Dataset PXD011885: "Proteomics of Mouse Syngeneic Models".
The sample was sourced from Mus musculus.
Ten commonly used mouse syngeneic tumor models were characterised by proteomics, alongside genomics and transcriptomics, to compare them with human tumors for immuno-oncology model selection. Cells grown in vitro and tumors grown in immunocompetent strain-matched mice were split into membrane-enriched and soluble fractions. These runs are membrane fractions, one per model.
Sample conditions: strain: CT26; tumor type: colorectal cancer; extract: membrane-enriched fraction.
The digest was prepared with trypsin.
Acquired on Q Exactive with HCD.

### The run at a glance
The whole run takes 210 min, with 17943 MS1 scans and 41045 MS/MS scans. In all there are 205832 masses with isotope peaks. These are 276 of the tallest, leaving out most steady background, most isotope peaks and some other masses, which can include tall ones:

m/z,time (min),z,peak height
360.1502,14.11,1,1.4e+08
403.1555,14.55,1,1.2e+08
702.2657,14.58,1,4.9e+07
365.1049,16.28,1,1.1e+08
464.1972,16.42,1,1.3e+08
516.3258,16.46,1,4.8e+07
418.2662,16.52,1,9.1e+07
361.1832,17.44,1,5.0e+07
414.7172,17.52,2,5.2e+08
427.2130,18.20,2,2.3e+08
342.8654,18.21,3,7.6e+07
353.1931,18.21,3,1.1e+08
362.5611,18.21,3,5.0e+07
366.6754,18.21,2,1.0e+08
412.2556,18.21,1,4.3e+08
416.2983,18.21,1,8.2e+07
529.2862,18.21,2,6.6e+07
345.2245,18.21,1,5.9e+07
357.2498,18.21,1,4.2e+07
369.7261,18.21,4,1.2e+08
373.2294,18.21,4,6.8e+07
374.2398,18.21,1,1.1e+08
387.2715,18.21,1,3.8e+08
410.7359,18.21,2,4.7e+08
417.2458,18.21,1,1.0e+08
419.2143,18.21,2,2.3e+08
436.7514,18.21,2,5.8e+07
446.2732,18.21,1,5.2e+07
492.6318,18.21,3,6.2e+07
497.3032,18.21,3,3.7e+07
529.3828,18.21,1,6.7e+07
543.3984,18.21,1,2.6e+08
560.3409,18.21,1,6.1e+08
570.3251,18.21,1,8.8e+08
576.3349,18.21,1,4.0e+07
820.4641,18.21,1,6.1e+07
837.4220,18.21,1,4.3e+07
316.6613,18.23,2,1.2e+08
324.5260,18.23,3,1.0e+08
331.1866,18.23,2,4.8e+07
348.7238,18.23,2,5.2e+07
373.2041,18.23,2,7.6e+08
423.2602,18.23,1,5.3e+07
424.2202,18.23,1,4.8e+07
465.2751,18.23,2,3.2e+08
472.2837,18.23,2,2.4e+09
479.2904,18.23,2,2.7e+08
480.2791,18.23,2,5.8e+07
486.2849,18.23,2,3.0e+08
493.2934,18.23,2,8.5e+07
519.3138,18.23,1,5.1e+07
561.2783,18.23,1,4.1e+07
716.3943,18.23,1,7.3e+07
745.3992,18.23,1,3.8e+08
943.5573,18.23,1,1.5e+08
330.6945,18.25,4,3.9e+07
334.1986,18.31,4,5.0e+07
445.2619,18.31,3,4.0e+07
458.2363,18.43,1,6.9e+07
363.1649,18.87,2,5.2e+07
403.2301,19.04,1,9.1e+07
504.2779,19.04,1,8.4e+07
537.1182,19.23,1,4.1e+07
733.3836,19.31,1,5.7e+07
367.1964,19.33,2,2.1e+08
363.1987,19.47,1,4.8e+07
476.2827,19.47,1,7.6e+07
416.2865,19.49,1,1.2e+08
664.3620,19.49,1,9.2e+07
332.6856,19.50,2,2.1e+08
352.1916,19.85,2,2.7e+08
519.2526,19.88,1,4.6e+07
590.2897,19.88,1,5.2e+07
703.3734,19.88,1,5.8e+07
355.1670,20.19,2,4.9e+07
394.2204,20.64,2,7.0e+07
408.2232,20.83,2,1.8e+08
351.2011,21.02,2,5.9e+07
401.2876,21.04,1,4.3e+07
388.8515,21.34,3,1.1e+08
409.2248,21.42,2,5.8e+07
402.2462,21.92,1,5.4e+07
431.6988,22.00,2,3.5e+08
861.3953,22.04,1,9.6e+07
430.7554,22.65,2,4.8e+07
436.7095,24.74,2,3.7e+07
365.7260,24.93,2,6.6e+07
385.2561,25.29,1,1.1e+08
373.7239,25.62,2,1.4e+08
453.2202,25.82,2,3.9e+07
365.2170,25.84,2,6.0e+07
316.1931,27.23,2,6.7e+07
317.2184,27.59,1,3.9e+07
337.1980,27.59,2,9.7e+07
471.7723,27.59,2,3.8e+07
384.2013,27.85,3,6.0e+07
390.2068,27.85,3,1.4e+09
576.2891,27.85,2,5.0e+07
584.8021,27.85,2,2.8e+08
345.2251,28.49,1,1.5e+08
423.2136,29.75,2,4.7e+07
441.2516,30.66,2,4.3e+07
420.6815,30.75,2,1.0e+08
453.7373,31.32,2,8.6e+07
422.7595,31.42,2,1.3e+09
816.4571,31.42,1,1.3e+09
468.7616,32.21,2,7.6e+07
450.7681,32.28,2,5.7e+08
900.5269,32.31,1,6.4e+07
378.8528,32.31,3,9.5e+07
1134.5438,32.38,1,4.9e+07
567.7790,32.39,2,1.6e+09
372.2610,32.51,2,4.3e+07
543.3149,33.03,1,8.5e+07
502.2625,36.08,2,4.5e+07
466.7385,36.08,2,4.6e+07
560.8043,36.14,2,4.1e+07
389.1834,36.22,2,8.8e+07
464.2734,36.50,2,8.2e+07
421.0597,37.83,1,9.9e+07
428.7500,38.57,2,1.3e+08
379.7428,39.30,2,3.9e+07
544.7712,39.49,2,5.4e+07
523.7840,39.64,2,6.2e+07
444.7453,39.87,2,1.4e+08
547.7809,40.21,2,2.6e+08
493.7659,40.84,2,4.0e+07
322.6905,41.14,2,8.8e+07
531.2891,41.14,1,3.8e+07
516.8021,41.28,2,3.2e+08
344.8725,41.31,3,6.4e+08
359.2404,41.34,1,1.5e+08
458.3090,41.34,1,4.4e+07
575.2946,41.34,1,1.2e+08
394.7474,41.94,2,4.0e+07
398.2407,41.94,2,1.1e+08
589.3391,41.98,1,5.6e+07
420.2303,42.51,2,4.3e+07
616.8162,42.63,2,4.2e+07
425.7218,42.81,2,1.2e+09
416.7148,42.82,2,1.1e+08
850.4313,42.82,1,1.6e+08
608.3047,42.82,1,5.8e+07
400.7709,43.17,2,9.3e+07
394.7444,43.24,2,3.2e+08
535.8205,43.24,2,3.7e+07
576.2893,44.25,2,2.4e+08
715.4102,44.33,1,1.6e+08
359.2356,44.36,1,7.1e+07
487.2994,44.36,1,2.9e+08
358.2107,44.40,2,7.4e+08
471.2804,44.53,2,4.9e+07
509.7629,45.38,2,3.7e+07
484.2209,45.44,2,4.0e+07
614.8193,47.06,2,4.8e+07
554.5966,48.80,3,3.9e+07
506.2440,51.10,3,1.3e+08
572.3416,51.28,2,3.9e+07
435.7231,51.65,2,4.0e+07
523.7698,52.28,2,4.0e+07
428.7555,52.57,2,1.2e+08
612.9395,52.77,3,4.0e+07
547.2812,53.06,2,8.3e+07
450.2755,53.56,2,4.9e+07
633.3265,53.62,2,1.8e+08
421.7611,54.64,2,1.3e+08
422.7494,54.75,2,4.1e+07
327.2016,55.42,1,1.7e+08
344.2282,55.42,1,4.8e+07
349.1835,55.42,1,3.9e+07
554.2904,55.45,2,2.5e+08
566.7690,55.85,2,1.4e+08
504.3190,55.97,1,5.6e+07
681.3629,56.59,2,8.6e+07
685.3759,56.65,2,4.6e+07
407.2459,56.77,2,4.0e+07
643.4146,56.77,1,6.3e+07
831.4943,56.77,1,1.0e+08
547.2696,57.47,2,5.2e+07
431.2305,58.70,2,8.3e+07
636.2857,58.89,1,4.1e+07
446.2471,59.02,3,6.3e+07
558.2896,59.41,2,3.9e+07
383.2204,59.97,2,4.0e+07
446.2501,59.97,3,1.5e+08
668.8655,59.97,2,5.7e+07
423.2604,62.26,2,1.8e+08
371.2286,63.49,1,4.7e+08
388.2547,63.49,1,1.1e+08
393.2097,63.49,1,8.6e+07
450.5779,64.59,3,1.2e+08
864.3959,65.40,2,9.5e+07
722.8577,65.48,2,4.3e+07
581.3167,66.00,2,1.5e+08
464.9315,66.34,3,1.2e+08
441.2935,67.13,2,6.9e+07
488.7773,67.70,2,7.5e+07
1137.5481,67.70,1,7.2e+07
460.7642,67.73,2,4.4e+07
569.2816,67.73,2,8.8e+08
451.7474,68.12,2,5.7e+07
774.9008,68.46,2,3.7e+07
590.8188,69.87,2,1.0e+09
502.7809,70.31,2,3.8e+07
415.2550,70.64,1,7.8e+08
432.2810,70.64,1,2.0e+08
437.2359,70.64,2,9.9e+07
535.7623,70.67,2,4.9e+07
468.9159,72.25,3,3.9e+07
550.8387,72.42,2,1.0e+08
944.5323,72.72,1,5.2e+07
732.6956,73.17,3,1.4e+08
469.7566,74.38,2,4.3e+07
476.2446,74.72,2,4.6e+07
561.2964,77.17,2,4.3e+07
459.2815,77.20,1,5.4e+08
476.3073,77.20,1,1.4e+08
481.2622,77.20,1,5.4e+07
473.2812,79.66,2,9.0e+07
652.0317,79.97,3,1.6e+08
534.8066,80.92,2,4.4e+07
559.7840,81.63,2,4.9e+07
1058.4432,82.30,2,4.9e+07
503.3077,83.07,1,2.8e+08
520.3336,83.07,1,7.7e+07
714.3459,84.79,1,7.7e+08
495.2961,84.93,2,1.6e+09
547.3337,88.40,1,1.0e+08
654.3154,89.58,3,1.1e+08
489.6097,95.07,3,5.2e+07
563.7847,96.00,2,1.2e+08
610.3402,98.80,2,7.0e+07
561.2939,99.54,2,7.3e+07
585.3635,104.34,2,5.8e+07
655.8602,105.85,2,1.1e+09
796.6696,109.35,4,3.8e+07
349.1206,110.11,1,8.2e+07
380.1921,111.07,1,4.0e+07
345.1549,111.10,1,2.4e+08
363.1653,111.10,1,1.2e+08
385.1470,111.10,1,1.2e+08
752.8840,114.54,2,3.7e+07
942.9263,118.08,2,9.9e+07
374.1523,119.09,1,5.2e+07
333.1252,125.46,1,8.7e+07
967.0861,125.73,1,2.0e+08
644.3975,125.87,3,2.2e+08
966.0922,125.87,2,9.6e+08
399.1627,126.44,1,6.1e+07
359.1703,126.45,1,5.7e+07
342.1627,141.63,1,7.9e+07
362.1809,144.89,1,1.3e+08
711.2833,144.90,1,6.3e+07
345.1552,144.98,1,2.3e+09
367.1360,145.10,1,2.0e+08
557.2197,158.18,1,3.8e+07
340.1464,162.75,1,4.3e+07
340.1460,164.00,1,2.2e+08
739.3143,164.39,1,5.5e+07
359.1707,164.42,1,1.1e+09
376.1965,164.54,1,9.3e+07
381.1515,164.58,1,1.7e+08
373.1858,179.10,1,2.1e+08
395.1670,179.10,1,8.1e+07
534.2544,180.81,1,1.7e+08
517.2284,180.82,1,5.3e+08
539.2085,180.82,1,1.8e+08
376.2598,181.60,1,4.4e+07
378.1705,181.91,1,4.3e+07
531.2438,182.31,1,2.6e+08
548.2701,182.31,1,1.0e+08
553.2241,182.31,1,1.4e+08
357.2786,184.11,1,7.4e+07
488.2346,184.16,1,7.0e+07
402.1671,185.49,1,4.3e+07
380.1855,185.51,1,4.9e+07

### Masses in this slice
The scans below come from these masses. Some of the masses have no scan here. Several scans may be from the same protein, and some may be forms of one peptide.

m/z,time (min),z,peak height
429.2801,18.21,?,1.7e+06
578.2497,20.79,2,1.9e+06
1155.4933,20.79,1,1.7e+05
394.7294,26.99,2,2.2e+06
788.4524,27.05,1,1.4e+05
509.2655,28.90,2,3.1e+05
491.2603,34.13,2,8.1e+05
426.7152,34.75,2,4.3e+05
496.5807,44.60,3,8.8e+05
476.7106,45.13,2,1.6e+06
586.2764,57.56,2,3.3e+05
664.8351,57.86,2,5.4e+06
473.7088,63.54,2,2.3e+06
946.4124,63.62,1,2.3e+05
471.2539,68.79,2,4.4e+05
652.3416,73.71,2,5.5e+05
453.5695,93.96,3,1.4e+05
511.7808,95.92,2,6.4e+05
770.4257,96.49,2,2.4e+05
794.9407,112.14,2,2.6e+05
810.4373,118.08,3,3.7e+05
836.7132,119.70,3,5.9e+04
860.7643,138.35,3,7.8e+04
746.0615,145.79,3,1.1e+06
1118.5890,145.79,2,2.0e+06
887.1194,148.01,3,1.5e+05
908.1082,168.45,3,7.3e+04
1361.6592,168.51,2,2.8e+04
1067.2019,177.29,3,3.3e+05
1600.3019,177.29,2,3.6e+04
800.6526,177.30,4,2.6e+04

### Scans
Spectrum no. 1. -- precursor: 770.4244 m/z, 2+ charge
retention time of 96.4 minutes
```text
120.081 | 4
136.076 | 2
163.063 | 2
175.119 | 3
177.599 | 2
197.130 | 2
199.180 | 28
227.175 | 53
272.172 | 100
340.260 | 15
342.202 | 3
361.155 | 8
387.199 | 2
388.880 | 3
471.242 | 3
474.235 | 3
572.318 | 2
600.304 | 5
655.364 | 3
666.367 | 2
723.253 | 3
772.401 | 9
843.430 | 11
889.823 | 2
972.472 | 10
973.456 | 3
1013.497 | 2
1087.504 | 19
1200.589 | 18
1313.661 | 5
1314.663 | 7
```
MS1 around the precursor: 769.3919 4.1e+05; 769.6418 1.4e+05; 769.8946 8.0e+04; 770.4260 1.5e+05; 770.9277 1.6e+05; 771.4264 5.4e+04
Assigned peaks:
y2: 272.172
b2: 227.175
a2: 199.180
y10: 1087.504
y11: 1200.589
b3: 340.260
y8: 843.430
y9: 972.472
y7: 772.401
y5: 600.304
y12: 1313.661
internal IIDE: 471.242
y1: 175.119
internal IID: 342.202
y3: 387.199
Peptide: ILIIDEATANVDPR
Estimated probability: 0.99

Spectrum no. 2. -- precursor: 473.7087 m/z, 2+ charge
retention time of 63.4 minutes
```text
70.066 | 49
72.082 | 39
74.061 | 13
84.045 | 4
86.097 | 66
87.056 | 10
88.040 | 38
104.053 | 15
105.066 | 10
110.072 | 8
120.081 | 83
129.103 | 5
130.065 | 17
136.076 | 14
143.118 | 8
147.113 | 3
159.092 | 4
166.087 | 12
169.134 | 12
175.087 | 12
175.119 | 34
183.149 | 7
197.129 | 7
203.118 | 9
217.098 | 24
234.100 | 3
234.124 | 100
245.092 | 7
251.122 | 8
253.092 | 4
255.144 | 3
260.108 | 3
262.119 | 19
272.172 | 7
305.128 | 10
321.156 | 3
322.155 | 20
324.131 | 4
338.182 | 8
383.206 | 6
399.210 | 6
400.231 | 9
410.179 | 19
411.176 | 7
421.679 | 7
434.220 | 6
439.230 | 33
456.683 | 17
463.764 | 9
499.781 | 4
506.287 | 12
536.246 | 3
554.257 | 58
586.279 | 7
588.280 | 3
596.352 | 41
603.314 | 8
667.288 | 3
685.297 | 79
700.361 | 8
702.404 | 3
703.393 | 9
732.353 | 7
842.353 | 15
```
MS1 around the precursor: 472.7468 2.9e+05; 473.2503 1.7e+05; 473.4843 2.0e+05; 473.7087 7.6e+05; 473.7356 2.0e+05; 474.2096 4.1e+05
Assigned peaks:
a2: 234.124
imm F: 120.081
y5: 685.297
y4: 554.257
imm D: 88.040
y1: 175.119
y3: 439.230
b2: 262.119
imm M: 104.053
imm Y: 136.076
imm T: 74.061
a1: 87.056
y2: 338.182
b2-NH3: 245.092
y5-H2O: 667.288
y2-NH3: 321.156
y4-H2O: 536.246
Peptide: NFMDTYR
Estimated probability: 0.99

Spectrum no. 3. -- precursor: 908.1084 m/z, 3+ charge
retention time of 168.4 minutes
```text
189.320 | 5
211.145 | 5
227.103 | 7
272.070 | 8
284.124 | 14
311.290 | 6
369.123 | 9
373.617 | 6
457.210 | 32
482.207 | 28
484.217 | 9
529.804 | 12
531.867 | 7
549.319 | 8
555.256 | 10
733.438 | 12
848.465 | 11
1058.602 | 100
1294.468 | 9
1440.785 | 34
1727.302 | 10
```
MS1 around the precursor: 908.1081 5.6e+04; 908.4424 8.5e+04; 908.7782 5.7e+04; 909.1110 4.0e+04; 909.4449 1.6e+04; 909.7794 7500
Assigned peaks:
y10: 1058.602
y14: 1440.785
internal PIMD: 457.210
b4: 482.207
internal DPA: 284.124
y10++: 529.804
y7: 733.438
y8: 848.465
internal PAWEA: 555.256
b3: 369.123
internal PAWE: 484.217
b2: 272.070
y5: 549.319
internal PE: 227.103
internal PI: 211.145
Peptide: [-17.0265]-QC[+57.0215]PIMDPAWEAPEGVPIDAIIFGGR
Estimated probability: 0.90

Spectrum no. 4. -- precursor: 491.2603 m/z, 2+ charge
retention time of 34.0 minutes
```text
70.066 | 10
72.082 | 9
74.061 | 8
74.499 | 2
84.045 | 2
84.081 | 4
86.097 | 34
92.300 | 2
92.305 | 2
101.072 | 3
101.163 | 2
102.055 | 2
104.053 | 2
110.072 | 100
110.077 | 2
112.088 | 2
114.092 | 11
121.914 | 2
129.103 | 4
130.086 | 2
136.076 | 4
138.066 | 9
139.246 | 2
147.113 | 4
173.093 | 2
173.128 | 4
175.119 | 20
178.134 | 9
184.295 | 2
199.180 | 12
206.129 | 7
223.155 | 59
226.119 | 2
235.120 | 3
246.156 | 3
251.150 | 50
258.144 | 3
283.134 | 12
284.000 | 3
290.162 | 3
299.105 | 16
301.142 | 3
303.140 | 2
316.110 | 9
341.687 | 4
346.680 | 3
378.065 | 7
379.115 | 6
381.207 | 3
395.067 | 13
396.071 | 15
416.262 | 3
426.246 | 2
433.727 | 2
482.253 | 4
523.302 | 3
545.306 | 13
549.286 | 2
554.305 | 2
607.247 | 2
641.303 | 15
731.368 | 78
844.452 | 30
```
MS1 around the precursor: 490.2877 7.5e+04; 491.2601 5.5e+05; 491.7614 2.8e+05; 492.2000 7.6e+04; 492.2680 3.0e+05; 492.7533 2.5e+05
Assigned peaks:
imm H: 110.072
y6: 731.368
a2: 223.155
b2: 251.150
imm L/I: 86.097
y7: 844.452
y1: 175.119
y4: 545.306
prec-H2O++: 482.253
y3: 416.262
b3-H2O: 290.162
imm Q: 101.072
imm E-H2O: 84.045
imm E: 102.055
imm R-NH3: 112.088
Peptide: HLGEELQR
Estimated probability: 0.98

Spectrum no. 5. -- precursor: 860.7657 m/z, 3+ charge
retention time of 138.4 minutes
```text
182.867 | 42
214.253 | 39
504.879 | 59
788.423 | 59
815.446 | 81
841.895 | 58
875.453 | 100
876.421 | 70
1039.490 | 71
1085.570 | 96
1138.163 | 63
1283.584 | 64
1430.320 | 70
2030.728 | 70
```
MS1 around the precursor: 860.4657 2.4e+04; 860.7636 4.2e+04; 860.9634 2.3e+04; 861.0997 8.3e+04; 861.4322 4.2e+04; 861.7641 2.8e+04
Assigned peaks:
y9: 875.453
b9: 1039.490
b8: 876.421
y8: 788.423
Peptide: AVYQDADIYLLDDPLSAVDAEVGK
Estimated probability: 0.60
Other candidates: something unlisted (0.40)

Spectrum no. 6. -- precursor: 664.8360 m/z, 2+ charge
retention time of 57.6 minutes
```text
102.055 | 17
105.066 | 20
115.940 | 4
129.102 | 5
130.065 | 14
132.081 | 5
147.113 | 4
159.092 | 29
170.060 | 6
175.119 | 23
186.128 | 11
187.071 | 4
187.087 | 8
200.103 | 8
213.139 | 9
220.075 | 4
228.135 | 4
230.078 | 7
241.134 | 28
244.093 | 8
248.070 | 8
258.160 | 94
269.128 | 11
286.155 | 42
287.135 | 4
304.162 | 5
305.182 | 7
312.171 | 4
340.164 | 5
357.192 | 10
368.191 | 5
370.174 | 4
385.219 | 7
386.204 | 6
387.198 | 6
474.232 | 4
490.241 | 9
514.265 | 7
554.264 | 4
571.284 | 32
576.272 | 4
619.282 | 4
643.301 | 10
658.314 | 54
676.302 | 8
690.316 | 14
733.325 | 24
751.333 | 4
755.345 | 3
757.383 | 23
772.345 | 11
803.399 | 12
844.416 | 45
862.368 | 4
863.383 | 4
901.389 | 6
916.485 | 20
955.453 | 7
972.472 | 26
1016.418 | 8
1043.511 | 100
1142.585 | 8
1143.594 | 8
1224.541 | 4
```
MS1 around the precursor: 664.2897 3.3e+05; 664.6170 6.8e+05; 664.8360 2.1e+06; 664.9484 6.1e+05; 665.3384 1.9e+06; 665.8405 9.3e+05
Assigned peaks:
y10: 1043.511
a2: 258.160
y6: 658.314
y8: 844.416
b2: 286.155
y5: 571.284
imm W: 159.092
y9: 972.472
y1: 175.119
y7: 757.383
b3: 357.192
y11 iso1: 1143.594
y11: 1142.585
internal AQ: 200.103
y9-NH3: 955.453
internal VAQS: 386.204
y3: 387.198
internal AQS: 287.135
y3-NH3: 370.174
y4: 474.232
Peptide: WVAQSVSPSPDR
Estimated probability: 0.99
Probable second peptide in the scan: GEGGILINSQGER, 2+, precursor 665.34. Ions: b2 187.071, b3 244.093, y2 304.162, y5 576.272, y6 690.316, y7 803.399, y8 916.485

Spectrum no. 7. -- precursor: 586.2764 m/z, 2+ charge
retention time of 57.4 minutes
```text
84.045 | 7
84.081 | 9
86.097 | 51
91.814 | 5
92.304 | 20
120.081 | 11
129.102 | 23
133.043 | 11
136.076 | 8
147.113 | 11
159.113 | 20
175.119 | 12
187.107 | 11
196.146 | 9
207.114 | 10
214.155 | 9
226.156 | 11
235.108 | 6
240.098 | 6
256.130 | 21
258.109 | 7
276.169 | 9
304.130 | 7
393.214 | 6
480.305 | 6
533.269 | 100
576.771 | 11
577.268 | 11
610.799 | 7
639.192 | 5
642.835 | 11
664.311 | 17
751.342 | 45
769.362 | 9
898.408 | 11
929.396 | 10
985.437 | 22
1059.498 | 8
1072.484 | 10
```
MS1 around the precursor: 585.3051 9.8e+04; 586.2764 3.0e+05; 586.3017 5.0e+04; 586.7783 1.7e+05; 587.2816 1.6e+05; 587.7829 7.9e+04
Assigned peaks:
y5: 533.269
y7: 751.342
y9: 985.437
b3-H2O: 256.130
a2: 159.113
y6: 664.311
y1: 175.119
prec-H2O++: 577.268
y8: 898.408
imm F: 120.081
b2: 187.107
y10: 1072.484
internal SF-CO: 207.114
internal SF: 235.108
Peptide: VSSFSMPSSSR
Estimated probability: 0.99

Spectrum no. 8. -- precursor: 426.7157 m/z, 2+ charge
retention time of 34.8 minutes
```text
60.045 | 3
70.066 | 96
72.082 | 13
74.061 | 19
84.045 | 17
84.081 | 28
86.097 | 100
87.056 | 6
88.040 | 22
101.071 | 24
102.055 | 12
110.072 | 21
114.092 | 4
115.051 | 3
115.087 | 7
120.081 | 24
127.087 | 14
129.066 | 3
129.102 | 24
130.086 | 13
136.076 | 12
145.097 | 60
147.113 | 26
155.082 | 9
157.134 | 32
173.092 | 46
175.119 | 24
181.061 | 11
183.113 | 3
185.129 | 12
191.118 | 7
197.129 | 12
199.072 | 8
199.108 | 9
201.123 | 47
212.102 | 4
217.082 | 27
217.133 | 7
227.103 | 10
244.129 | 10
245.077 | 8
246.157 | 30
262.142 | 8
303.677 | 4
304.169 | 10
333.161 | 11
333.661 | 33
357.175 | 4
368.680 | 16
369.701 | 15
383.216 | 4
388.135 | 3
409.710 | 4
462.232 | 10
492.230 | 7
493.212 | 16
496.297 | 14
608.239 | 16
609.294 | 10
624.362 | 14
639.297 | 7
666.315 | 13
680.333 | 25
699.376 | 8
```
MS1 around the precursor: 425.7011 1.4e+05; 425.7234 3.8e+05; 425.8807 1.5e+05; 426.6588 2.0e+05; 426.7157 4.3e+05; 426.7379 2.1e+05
Assigned peaks:
a2: 145.097
b2: 173.092
y2: 246.157
y6: 680.333
imm F: 120.081
y1: 175.119
imm D: 88.040
a1: 74.061
y4: 462.232
y5: 609.294
b3: 244.129
b2-H2O: 155.082
Peptide: TAAFTDAR
Estimated probability: 0.99

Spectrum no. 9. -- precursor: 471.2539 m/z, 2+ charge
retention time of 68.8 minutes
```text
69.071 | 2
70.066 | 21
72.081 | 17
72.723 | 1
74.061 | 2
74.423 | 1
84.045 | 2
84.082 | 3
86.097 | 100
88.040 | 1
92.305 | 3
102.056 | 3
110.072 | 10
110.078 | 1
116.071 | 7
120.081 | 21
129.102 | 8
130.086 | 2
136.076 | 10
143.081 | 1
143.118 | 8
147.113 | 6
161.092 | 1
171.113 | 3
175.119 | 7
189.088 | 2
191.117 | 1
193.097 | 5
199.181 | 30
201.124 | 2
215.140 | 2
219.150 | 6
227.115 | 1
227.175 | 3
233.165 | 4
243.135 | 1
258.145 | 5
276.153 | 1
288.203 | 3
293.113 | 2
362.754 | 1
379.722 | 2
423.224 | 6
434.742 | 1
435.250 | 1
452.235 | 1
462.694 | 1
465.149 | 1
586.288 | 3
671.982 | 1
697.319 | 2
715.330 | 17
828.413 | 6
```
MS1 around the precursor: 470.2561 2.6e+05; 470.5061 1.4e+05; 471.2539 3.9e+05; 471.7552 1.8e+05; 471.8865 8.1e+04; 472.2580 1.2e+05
Assigned peaks:
imm L/I: 86.097
a2: 199.181
imm F: 120.081
y5: 715.330
imm Y: 136.076
y1-H2O: 129.102
y1: 147.113
y3: 423.224
y6: 828.413
y2-H2O: 258.145
b2: 227.175
y4: 586.288
imm K-NH3: 84.082
imm E: 102.056
internal EY: 293.113
imm E-H2O: 84.045
internal IE-CO: 215.140
y5-H2O: 697.319
y1-NH3: 130.086
y2: 276.153
internal IE: 243.135
Peptide: IIEYFEK
Estimated probability: 0.99

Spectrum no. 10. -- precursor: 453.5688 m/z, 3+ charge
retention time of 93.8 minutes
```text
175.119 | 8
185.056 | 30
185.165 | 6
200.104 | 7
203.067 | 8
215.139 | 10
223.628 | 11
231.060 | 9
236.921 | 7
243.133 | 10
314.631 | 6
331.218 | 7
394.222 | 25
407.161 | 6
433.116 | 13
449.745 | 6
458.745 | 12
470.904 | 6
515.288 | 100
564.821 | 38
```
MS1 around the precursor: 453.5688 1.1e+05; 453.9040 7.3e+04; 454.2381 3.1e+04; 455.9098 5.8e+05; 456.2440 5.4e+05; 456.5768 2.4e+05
Assigned peaks:
y8++: 515.288
y9++: 564.821
y6++: 394.222
y7++: 458.745
y3++: 223.628
internal LE: 243.133
internal LE-CO: 215.139
b2: 231.060
y1: 175.119
a2: 203.067
y2: 331.218
y7-H2O++: 449.745
Peptide: DDVLEILDDRR
Estimated probability: 0.99

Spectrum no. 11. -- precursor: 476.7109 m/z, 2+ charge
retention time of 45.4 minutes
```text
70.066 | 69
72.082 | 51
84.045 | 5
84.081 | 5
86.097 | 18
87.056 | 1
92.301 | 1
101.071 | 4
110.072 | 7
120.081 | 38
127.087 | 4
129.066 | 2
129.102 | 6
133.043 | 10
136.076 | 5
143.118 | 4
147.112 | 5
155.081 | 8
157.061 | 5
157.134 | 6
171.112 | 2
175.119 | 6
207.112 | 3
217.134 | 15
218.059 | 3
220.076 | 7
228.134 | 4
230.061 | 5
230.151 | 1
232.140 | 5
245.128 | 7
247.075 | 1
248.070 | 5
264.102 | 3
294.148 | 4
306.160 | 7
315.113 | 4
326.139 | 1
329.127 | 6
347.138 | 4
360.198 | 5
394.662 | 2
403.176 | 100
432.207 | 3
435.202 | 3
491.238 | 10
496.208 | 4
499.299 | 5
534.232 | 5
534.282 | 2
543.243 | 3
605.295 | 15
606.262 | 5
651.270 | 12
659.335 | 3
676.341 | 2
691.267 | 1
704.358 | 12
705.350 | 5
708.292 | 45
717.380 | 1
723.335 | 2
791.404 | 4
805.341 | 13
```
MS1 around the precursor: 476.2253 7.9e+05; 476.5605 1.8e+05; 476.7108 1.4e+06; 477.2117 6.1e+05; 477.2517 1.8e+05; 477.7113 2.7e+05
Assigned peaks:
y7++: 403.176
imm P: 70.066
y6: 708.292
imm F: 120.081
a2: 217.134
y7: 805.341
y5: 651.270
imm C(cam): 133.043
y4: 491.238
internal PG: 155.081
b2: 245.128
y1: 175.119
y2: 232.140
y3: 360.198
imm Q-NH3: 84.045
imm Q: 101.071
internal PGC[+57.0215]: 315.113
internal PG-CO: 127.087
internal GC[+57.0215]: 218.059
y7-NH3++: 394.662
y5++: 326.139
y6-NH3: 691.267
Peptide: FPGC[+57.0215]MQGR
Estimated probability: 0.99

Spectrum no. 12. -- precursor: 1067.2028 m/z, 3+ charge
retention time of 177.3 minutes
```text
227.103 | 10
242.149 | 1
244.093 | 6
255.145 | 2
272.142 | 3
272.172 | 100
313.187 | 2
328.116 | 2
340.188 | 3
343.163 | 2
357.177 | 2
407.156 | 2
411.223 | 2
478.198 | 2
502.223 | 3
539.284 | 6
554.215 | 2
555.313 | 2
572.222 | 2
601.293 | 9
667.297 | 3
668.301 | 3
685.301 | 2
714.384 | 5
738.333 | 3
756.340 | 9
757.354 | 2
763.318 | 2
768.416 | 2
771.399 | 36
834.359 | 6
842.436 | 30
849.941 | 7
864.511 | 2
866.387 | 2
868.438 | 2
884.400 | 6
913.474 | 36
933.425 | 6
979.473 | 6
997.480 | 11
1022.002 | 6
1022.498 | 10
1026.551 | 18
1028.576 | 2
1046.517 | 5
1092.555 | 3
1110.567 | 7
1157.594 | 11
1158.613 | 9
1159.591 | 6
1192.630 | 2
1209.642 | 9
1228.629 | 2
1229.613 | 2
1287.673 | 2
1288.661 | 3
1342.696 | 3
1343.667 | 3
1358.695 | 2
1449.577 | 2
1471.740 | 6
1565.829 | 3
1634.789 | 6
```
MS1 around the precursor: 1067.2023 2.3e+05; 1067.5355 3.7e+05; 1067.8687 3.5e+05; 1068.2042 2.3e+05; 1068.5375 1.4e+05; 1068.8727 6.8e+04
Assigned peaks:
y2: 272.172
y9: 913.474
y7: 771.399
y8: 842.436
y10: 1026.551
b9: 997.480
y11: 1157.594
internal EP: 227.103
b7: 756.340
y5: 601.293
b11: 1209.642
y21++: 1158.613
b10: 1110.567
b8: 884.400
b9-H2O: 979.473
y14: 1471.740
internal PELAQ: 539.284
y15: 1634.789
internal DQ: 244.093
y6: 714.384
b10-H2O: 1092.555
internal PEL: 340.188
y4: 502.223
b14: 1565.829
y13: 1342.696
b6-H2O: 667.297
b7-H2O: 738.333
b8-H2O: 866.387
y12: 1228.629
b3-H2O: 328.116
y2-NH3: 255.145
b6: 685.301
b11-NH3: 1192.630
internal YEN: 407.156
internal PELA: 411.223
internal DQI: 357.177
b5-H2O: 554.215
b5: 572.222
internal VDQ: 343.163
internal LAQ: 313.187
internal QL: 242.149
Peptide: ESEPELAQLLVDQIYENAMIAAGLVDDPR
Estimated probability: 0.99

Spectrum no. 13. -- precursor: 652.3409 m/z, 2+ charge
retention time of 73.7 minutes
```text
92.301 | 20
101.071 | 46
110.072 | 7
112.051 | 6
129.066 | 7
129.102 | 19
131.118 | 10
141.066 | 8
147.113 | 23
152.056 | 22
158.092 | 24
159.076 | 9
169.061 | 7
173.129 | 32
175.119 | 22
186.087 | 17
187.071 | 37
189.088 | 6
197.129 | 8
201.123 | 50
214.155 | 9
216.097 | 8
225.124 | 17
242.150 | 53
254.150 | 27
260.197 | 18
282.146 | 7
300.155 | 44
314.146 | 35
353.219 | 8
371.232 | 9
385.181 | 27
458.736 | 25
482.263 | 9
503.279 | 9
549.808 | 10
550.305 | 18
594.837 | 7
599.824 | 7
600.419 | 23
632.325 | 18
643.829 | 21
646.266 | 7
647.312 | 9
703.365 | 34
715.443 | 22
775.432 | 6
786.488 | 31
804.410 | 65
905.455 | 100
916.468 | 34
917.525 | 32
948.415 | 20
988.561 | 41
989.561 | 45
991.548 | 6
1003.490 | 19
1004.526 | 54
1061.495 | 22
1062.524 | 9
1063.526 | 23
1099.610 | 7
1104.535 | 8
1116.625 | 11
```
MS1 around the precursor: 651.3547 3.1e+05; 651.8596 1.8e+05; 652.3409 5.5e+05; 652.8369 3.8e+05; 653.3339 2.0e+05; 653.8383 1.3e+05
Assigned peaks:
y8: 905.455
y7: 804.410
y9: 1004.526
imm Q: 101.071
b3: 300.155
b2: 187.071
y6: 703.365
y1: 147.113
prec-NH3++: 643.829
y1-H2O: 129.102
y10-H2O++: 550.305
y5: 632.325
y2: 260.197
y4: 503.279
internal GIVT: 371.232
b5-H2O: 482.263
a2: 159.076
b2-H2O: 169.061
b3-H2O: 282.146
y10-H2O: 1099.610
Peptide: EGIVTTAEQDIK
Estimated probability: 0.99

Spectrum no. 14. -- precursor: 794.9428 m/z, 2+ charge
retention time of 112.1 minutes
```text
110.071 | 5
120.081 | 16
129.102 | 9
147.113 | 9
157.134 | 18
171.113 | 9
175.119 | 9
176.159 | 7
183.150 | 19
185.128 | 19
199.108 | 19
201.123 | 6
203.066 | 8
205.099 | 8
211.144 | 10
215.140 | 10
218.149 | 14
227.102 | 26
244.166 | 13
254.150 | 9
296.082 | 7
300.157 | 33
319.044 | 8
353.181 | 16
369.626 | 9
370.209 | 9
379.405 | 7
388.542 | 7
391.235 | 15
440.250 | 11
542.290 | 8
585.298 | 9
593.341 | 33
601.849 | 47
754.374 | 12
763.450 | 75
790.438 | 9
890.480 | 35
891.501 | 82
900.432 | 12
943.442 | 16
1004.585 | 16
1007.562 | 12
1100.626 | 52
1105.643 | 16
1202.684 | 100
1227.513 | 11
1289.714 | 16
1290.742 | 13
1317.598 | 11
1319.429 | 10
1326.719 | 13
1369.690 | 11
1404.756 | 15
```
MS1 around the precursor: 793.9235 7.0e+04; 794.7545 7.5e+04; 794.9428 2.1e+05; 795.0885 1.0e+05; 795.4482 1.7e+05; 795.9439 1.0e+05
Assigned peaks:
y11: 1202.684
y8: 891.501
y7: 763.450
y11++: 601.849
b3: 300.157
y5: 593.341
internal PT: 199.108
b2: 185.128
a2: 157.134
y10: 1105.643
imm F: 120.081
y9: 1004.585
y12: 1289.714
y13: 1404.756
b13-NH3: 1326.719
internal PTLQ: 440.250
internal TL: 215.140
y1: 175.119
b6: 585.298
internal GL: 171.113
internal DS: 203.066
internal LS: 201.123
Peptide: ALDSPTLQGLSFIAR
Estimated probability: 0.99

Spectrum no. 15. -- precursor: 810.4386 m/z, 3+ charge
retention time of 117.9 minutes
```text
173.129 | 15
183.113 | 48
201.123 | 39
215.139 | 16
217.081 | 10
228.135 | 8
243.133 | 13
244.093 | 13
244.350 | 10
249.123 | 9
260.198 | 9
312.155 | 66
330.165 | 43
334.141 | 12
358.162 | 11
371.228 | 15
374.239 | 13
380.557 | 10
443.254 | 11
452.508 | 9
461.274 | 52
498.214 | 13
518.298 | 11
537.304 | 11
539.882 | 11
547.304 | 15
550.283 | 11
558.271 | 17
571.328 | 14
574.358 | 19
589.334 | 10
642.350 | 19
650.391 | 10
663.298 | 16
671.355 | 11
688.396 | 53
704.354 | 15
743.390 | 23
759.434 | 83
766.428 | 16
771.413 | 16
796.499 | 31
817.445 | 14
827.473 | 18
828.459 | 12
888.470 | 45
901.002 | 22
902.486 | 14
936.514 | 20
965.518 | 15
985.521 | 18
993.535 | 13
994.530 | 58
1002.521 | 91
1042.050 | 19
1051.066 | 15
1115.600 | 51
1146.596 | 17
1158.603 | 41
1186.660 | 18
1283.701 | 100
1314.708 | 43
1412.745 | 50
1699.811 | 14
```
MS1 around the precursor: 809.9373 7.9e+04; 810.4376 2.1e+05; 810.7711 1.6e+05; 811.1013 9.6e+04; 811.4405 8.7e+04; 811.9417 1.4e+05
Assigned peaks:
y12: 1283.701
y9: 1002.521
y7: 759.434
b3-H2O: 312.155
y6: 688.396
y4: 461.274
y10: 1115.600
y13: 1412.745
b2-H2O: 183.113
y8: 888.470
b3: 330.165
b12: 1314.708
y21++: 1158.603
b2: 201.123
y16++: 901.002
y17++: 936.514
y19-NH3++: 1042.050
y12++: 642.350
y5: 574.358
y18-NH3++: 985.521
y11: 1186.660
y15++: 827.473
b10: 1146.596
b5: 558.271
b14++: 771.413
internal EL-CO: 215.139
a2: 173.129
internal LKE: 371.228
internal NE: 244.093
internal EL: 243.133
y3: 374.239
internal DAF: 334.141
b4: 443.254
internal FLKE: 518.298
internal ELD: 358.162
internal SE: 217.081
y2: 260.198
internal LN: 228.135
Peptide: ISELDAFLKEPALNEANLSNLK
Estimated probability: 0.99

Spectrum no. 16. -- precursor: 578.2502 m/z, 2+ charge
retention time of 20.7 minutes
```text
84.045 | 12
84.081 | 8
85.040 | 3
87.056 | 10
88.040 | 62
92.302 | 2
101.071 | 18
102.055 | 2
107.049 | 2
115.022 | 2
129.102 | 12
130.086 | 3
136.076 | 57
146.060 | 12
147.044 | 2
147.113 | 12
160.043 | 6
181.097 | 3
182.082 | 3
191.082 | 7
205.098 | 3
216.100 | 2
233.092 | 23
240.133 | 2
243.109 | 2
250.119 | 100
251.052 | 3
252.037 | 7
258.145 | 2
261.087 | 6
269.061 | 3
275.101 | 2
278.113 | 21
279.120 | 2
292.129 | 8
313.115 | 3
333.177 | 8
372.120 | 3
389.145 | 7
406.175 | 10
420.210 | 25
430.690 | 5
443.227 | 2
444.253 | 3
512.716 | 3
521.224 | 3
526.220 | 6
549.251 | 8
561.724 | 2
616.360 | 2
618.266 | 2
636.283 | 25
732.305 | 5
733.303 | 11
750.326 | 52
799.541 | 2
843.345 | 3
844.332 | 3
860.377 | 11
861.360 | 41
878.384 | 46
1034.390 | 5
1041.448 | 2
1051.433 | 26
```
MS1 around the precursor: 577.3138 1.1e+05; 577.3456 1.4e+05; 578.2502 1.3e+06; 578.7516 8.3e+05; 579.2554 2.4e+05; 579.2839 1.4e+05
Assigned peaks:
a2: 250.119
imm Y: 136.076
y7: 750.326
y8: 878.384
y8-NH3: 861.360
y6: 636.283
y4: 420.210
b2: 278.113
imm Q: 101.071
imm E-H2O: 84.045
y1: 147.113
y1-H2O: 129.102
y7-NH3: 733.303
y8-H2O: 860.377
b3: 406.175
a1: 87.056
imm K-NH3: 84.081
y5: 549.251
y3: 333.177
internal YQ: 292.129
b3-NH3: 389.145
b2-NH3: 261.087
y8-H2O++: 430.690
y9-NH3++: 512.716
y9++: 521.224
y1-NH3: 130.086
internal QN: 243.109
y9: 1041.448
imm E: 102.055
y2-H2O: 258.145
y6-H2O: 618.266
Peptide: NYQNSESGEK
Estimated probability: 0.99

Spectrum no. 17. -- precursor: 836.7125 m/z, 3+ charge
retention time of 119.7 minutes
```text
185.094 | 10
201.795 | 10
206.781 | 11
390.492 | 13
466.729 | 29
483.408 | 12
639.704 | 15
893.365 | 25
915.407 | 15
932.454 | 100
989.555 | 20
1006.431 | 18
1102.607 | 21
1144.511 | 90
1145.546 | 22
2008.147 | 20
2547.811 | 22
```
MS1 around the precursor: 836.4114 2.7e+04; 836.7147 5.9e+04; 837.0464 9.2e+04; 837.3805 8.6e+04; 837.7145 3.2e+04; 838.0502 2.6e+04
Assigned peaks:
y9: 932.454
y11: 1144.511
y9++: 466.729
b7: 893.365
b8: 1006.431
y9-NH3: 915.407
Peptide: C[+57.0215]WGVDFQLGSDVPDPGMVNEGTK
Estimated probability: 0.60
Other candidates: something unlisted (0.40)

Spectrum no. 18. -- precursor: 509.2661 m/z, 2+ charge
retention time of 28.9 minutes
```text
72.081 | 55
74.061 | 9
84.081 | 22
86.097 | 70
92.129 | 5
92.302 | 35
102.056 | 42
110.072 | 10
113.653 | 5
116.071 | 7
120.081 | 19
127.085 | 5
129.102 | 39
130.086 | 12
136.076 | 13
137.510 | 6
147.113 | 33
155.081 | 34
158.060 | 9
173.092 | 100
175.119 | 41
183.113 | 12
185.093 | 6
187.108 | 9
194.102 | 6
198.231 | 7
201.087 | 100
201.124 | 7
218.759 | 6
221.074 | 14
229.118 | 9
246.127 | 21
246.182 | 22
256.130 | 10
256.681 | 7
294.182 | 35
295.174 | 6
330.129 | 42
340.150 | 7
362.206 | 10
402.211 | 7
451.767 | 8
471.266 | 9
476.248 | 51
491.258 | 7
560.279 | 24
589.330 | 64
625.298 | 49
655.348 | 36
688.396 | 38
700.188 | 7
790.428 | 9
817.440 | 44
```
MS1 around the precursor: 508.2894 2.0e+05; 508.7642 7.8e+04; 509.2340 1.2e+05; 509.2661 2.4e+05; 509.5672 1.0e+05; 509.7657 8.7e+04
Assigned peaks:
b2: 201.087
a2: 173.092
imm L/I: 86.097
y5: 589.330
imm V: 72.081
y4: 476.248
y7: 817.440
b3: 330.129
imm E: 102.056
y1-H2O: 129.102
y6: 688.396
y1: 147.113
imm K-NH3: 84.081
y1-NH3: 130.086
y3: 362.206
imm T: 74.061
internal EV: 229.118
internal EV-CO: 201.124
y5++: 295.174
Peptide: AEEVINNTK
Estimated probability: 0.99

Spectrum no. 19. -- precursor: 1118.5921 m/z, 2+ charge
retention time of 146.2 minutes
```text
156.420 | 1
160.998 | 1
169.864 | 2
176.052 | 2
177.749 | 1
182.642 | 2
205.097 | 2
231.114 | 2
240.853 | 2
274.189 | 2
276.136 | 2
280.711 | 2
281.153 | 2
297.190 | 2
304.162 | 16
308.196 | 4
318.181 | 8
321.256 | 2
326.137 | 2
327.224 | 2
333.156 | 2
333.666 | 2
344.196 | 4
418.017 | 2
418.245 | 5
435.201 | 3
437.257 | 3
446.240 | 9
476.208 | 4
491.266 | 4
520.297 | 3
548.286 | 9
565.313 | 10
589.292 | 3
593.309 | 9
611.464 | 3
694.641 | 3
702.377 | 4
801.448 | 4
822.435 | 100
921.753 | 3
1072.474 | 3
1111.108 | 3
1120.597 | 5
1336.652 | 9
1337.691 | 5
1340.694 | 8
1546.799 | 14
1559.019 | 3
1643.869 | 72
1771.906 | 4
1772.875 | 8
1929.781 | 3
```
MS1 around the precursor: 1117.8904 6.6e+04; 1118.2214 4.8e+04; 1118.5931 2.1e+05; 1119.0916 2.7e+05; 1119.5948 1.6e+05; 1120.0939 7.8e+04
Assigned peaks:
y15++: 822.435
y15: 1643.869
y2: 304.162
y14: 1546.799
a6: 565.313
b6: 593.309
b13: 1336.652
b3: 318.181
y10: 1120.597
y17: 1771.906
y7: 801.448
y4: 476.208
y6: 702.377
internal PPL: 308.196
y5: 589.292
b2: 205.097
internal FGA: 276.136
Peptide: FGLFGAPPLSEGYVVLLGDER
Estimated probability: 0.99

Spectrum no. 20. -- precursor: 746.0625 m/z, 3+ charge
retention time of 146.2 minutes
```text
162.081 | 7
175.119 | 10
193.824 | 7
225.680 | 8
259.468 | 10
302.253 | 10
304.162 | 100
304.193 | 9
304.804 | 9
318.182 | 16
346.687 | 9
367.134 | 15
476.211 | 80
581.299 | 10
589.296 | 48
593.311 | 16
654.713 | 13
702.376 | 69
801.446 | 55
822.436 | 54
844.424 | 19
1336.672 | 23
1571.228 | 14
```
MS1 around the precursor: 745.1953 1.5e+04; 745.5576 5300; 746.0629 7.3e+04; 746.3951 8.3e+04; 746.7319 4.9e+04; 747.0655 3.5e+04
Same neutral mass as scan 19, at another charge and at about the same time. Shared peaks include scan 19's b6, b13, y2, y4, y5, y6, y7 and y15++.
Assigned peaks:
y2: 304.162
y4: 476.211
y6: 702.376
y7: 801.446
y15++: 822.436
y5: 589.296
b13: 1336.672
b3: 318.182
b6: 593.311
y1: 175.119
Peptide: FGLFGAPPLSEGYVVLLGDER
Estimated probability: 0.90

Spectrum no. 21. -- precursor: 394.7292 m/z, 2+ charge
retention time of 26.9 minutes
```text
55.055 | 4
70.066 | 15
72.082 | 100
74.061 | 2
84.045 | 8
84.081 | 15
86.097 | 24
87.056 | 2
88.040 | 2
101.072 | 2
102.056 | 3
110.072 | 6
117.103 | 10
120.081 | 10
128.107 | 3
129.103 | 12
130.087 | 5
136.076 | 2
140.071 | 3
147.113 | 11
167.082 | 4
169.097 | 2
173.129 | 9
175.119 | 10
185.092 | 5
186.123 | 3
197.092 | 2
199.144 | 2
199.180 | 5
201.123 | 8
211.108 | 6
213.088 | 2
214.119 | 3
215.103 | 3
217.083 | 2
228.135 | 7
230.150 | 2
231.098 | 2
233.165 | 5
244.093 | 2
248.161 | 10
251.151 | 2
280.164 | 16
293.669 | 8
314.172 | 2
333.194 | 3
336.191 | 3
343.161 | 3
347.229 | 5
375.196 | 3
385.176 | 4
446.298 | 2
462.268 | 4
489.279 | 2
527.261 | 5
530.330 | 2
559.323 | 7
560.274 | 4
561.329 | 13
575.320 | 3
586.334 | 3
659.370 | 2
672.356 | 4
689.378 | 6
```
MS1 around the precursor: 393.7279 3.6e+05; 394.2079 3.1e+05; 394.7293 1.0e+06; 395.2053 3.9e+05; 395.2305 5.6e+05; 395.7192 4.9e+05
Assigned peaks:
imm V: 72.082
imm K-NH3: 84.081
y5: 561.329
y1-H2O: 129.103
y1: 147.113
y2: 248.161
internal VT-CO: 173.129
imm Q-NH3: 84.045
internal VT: 201.123
b2: 228.135
y6: 689.378
b2-NH3: 211.108
y3: 347.229
y1-NH3: 130.087
y6-NH3: 672.356
b3: 343.161
y6-H2O++: 336.191
internal DV: 215.103
y4: 446.298
imm D: 88.040
imm Q: 101.072
imm T: 74.061
internal DVV: 314.172
internal QD: 244.093
internal VV: 199.144
y2-H2O: 230.150
Peptide: VQDVVTK
Estimated probability: 0.99

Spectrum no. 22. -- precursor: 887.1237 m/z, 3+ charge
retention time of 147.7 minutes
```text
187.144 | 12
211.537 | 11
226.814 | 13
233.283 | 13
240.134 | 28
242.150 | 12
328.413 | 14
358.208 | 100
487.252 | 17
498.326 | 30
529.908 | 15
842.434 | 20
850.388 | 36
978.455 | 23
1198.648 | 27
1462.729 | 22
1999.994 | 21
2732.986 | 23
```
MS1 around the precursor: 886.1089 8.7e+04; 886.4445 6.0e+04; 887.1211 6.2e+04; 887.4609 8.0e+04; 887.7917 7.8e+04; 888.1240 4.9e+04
Assigned peaks:
y4: 358.208
y8: 850.388
b5: 498.326
internal APA: 240.134
b11: 1198.648
y9: 978.455
y5: 487.252
a2: 187.144
internal IQ: 242.150
Peptide: TLLGIIDC[+57.0215]IQAPAAMLQAYEEPGGK
Estimated probability: 0.90

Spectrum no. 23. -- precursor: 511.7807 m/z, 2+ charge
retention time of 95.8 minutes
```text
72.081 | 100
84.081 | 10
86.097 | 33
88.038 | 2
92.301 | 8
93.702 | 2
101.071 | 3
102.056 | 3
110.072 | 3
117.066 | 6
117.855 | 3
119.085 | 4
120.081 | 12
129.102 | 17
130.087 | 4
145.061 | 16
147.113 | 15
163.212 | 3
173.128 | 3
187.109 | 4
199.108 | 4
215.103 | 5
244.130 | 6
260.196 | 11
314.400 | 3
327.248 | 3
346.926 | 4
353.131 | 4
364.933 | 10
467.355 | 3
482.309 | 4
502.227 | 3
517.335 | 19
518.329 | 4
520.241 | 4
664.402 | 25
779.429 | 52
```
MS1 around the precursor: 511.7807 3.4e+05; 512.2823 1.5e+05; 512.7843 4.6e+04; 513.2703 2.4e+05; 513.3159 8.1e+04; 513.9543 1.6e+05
Assigned peaks:
imm V: 72.081
y7: 779.429
imm L/I: 86.097
y6: 664.402
y5: 517.335
y1-H2O: 129.102
b2: 145.061
y1: 147.113
imm F: 120.081
y2: 260.196
imm K-NH3: 84.081
a2: 117.066
b3: 244.130
internal VD: 215.103
internal VD-CO: 187.109
y1-NH3: 130.087
imm D: 88.038
Peptide: SGVDFGSLLK
Estimated probability: 0.99

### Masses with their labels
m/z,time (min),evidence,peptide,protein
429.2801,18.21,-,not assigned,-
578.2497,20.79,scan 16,NYQNSESGEK,Ybx1
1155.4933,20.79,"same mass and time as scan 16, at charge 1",NYQNSESGEK,Ybx1
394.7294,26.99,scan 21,VQDVVTK,Trap1
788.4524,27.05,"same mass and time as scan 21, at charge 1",VQDVVTK,Trap1
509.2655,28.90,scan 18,AEEVINNTK,Smc4
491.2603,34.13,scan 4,HLGEELQR,Abcc4
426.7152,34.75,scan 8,TAAFTDAR,Abcc4
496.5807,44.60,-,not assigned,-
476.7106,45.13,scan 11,FPGC[+57.0215]MQGR,Pck2
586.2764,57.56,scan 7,VSSFSMPSSSR,Itpr3
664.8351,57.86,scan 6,WVAQSVSPSPDR,Glyco-gag polyprotein (A0A7S8ZXA0)
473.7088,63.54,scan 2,NFMDTYR,Soat1
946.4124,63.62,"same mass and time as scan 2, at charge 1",NFMDTYR,Soat1
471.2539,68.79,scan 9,IIEYFEK,Abcc4
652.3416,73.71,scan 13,EGIVTTAEQDIK,Trap1
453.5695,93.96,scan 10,DDVLEILDDRR,Eps8
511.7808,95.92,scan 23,SGVDFGSLLK,Abcc4
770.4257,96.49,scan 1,ILIIDEATANVDPR,Abcc4
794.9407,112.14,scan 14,ALDSPTLQGLSFIAR,Abcc4
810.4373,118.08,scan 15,ISELDAFLKEPALNEANLSNLK,Psme1
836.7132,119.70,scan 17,C[+57.0215]WGVDFQLGSDVPDPGMVNEGTK (uncertain),"Adam9, if the peptide is right"
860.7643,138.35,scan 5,AVYQDADIYLLDDPLSAVDAEVGK (uncertain),"Abcc4, if the peptide is right"
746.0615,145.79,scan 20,FGLFGAPPLSEGYVVLLGDER,Glyco-gag polyprotein (A0A7S8ZXA0)
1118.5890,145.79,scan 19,FGLFGAPPLSEGYVVLLGDER,Glyco-gag polyprotein (A0A7S8ZXA0)
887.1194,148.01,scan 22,TLLGIIDC[+57.0215]IQAPAAMLQAYEEPGGK,Itpr3
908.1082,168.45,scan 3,[-17.0265]-QC[+57.0215]PIMDPAWEAPEGVPIDAIIFGGR,Pck2
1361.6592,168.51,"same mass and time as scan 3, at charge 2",[-17.0265]-QC[+57.0215]PIMDPAWEAPEGVPIDAIIFGGR,Pck2
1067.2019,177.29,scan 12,ESEPELAQLLVDQIYENAMIAAGLVDDPR,Trap1
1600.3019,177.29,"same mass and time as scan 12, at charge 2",ESEPELAQLLVDQIYENAMIAAGLVDDPR,Trap1
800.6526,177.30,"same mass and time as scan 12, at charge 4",ESEPELAQLLVDQIYENAMIAAGLVDDPR,Trap1

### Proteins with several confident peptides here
- Scans 1, 4, 8, 9, 14 and 23: 6 peptides of ATP-binding cassette sub-family C member 4 (Abcc4, E9Q236). These scans cover residues 55-62, 116-122, 265-272, 422-436, 623-632 and 1197-1210 of its 1325 residues. Scan 5 may belong here too.
- Scans 3 and 11: 2 peptides of Phosphoenolpyruvate carboxykinase [GTP], mitochondrial (Pck2, Q8BH04). These scans cover residues 148-155 and 430-454 of its 640 residues.
- Scans 6, 19 and 20: 2 peptides of Glyco-gag polyprotein (A0A7S8ZXA0). These scans cover residues 12-44 of its 625 residues.
- Scans 7 and 22: 2 peptides of Inositol 1,4,5-trisphosphate-gated calcium channel ITPR3 (Itpr3, P70227). These scans cover residues 887-911 and 1830-1840 of its 2670 residues.
- Scans 12, 13 and 21: 3 peptides of Heat shock protein 75 kDa, mitochondrial (Trap1, Q9CQN1). These scans cover residues 272-278, 452-463 and 661-689 of its 706 residues.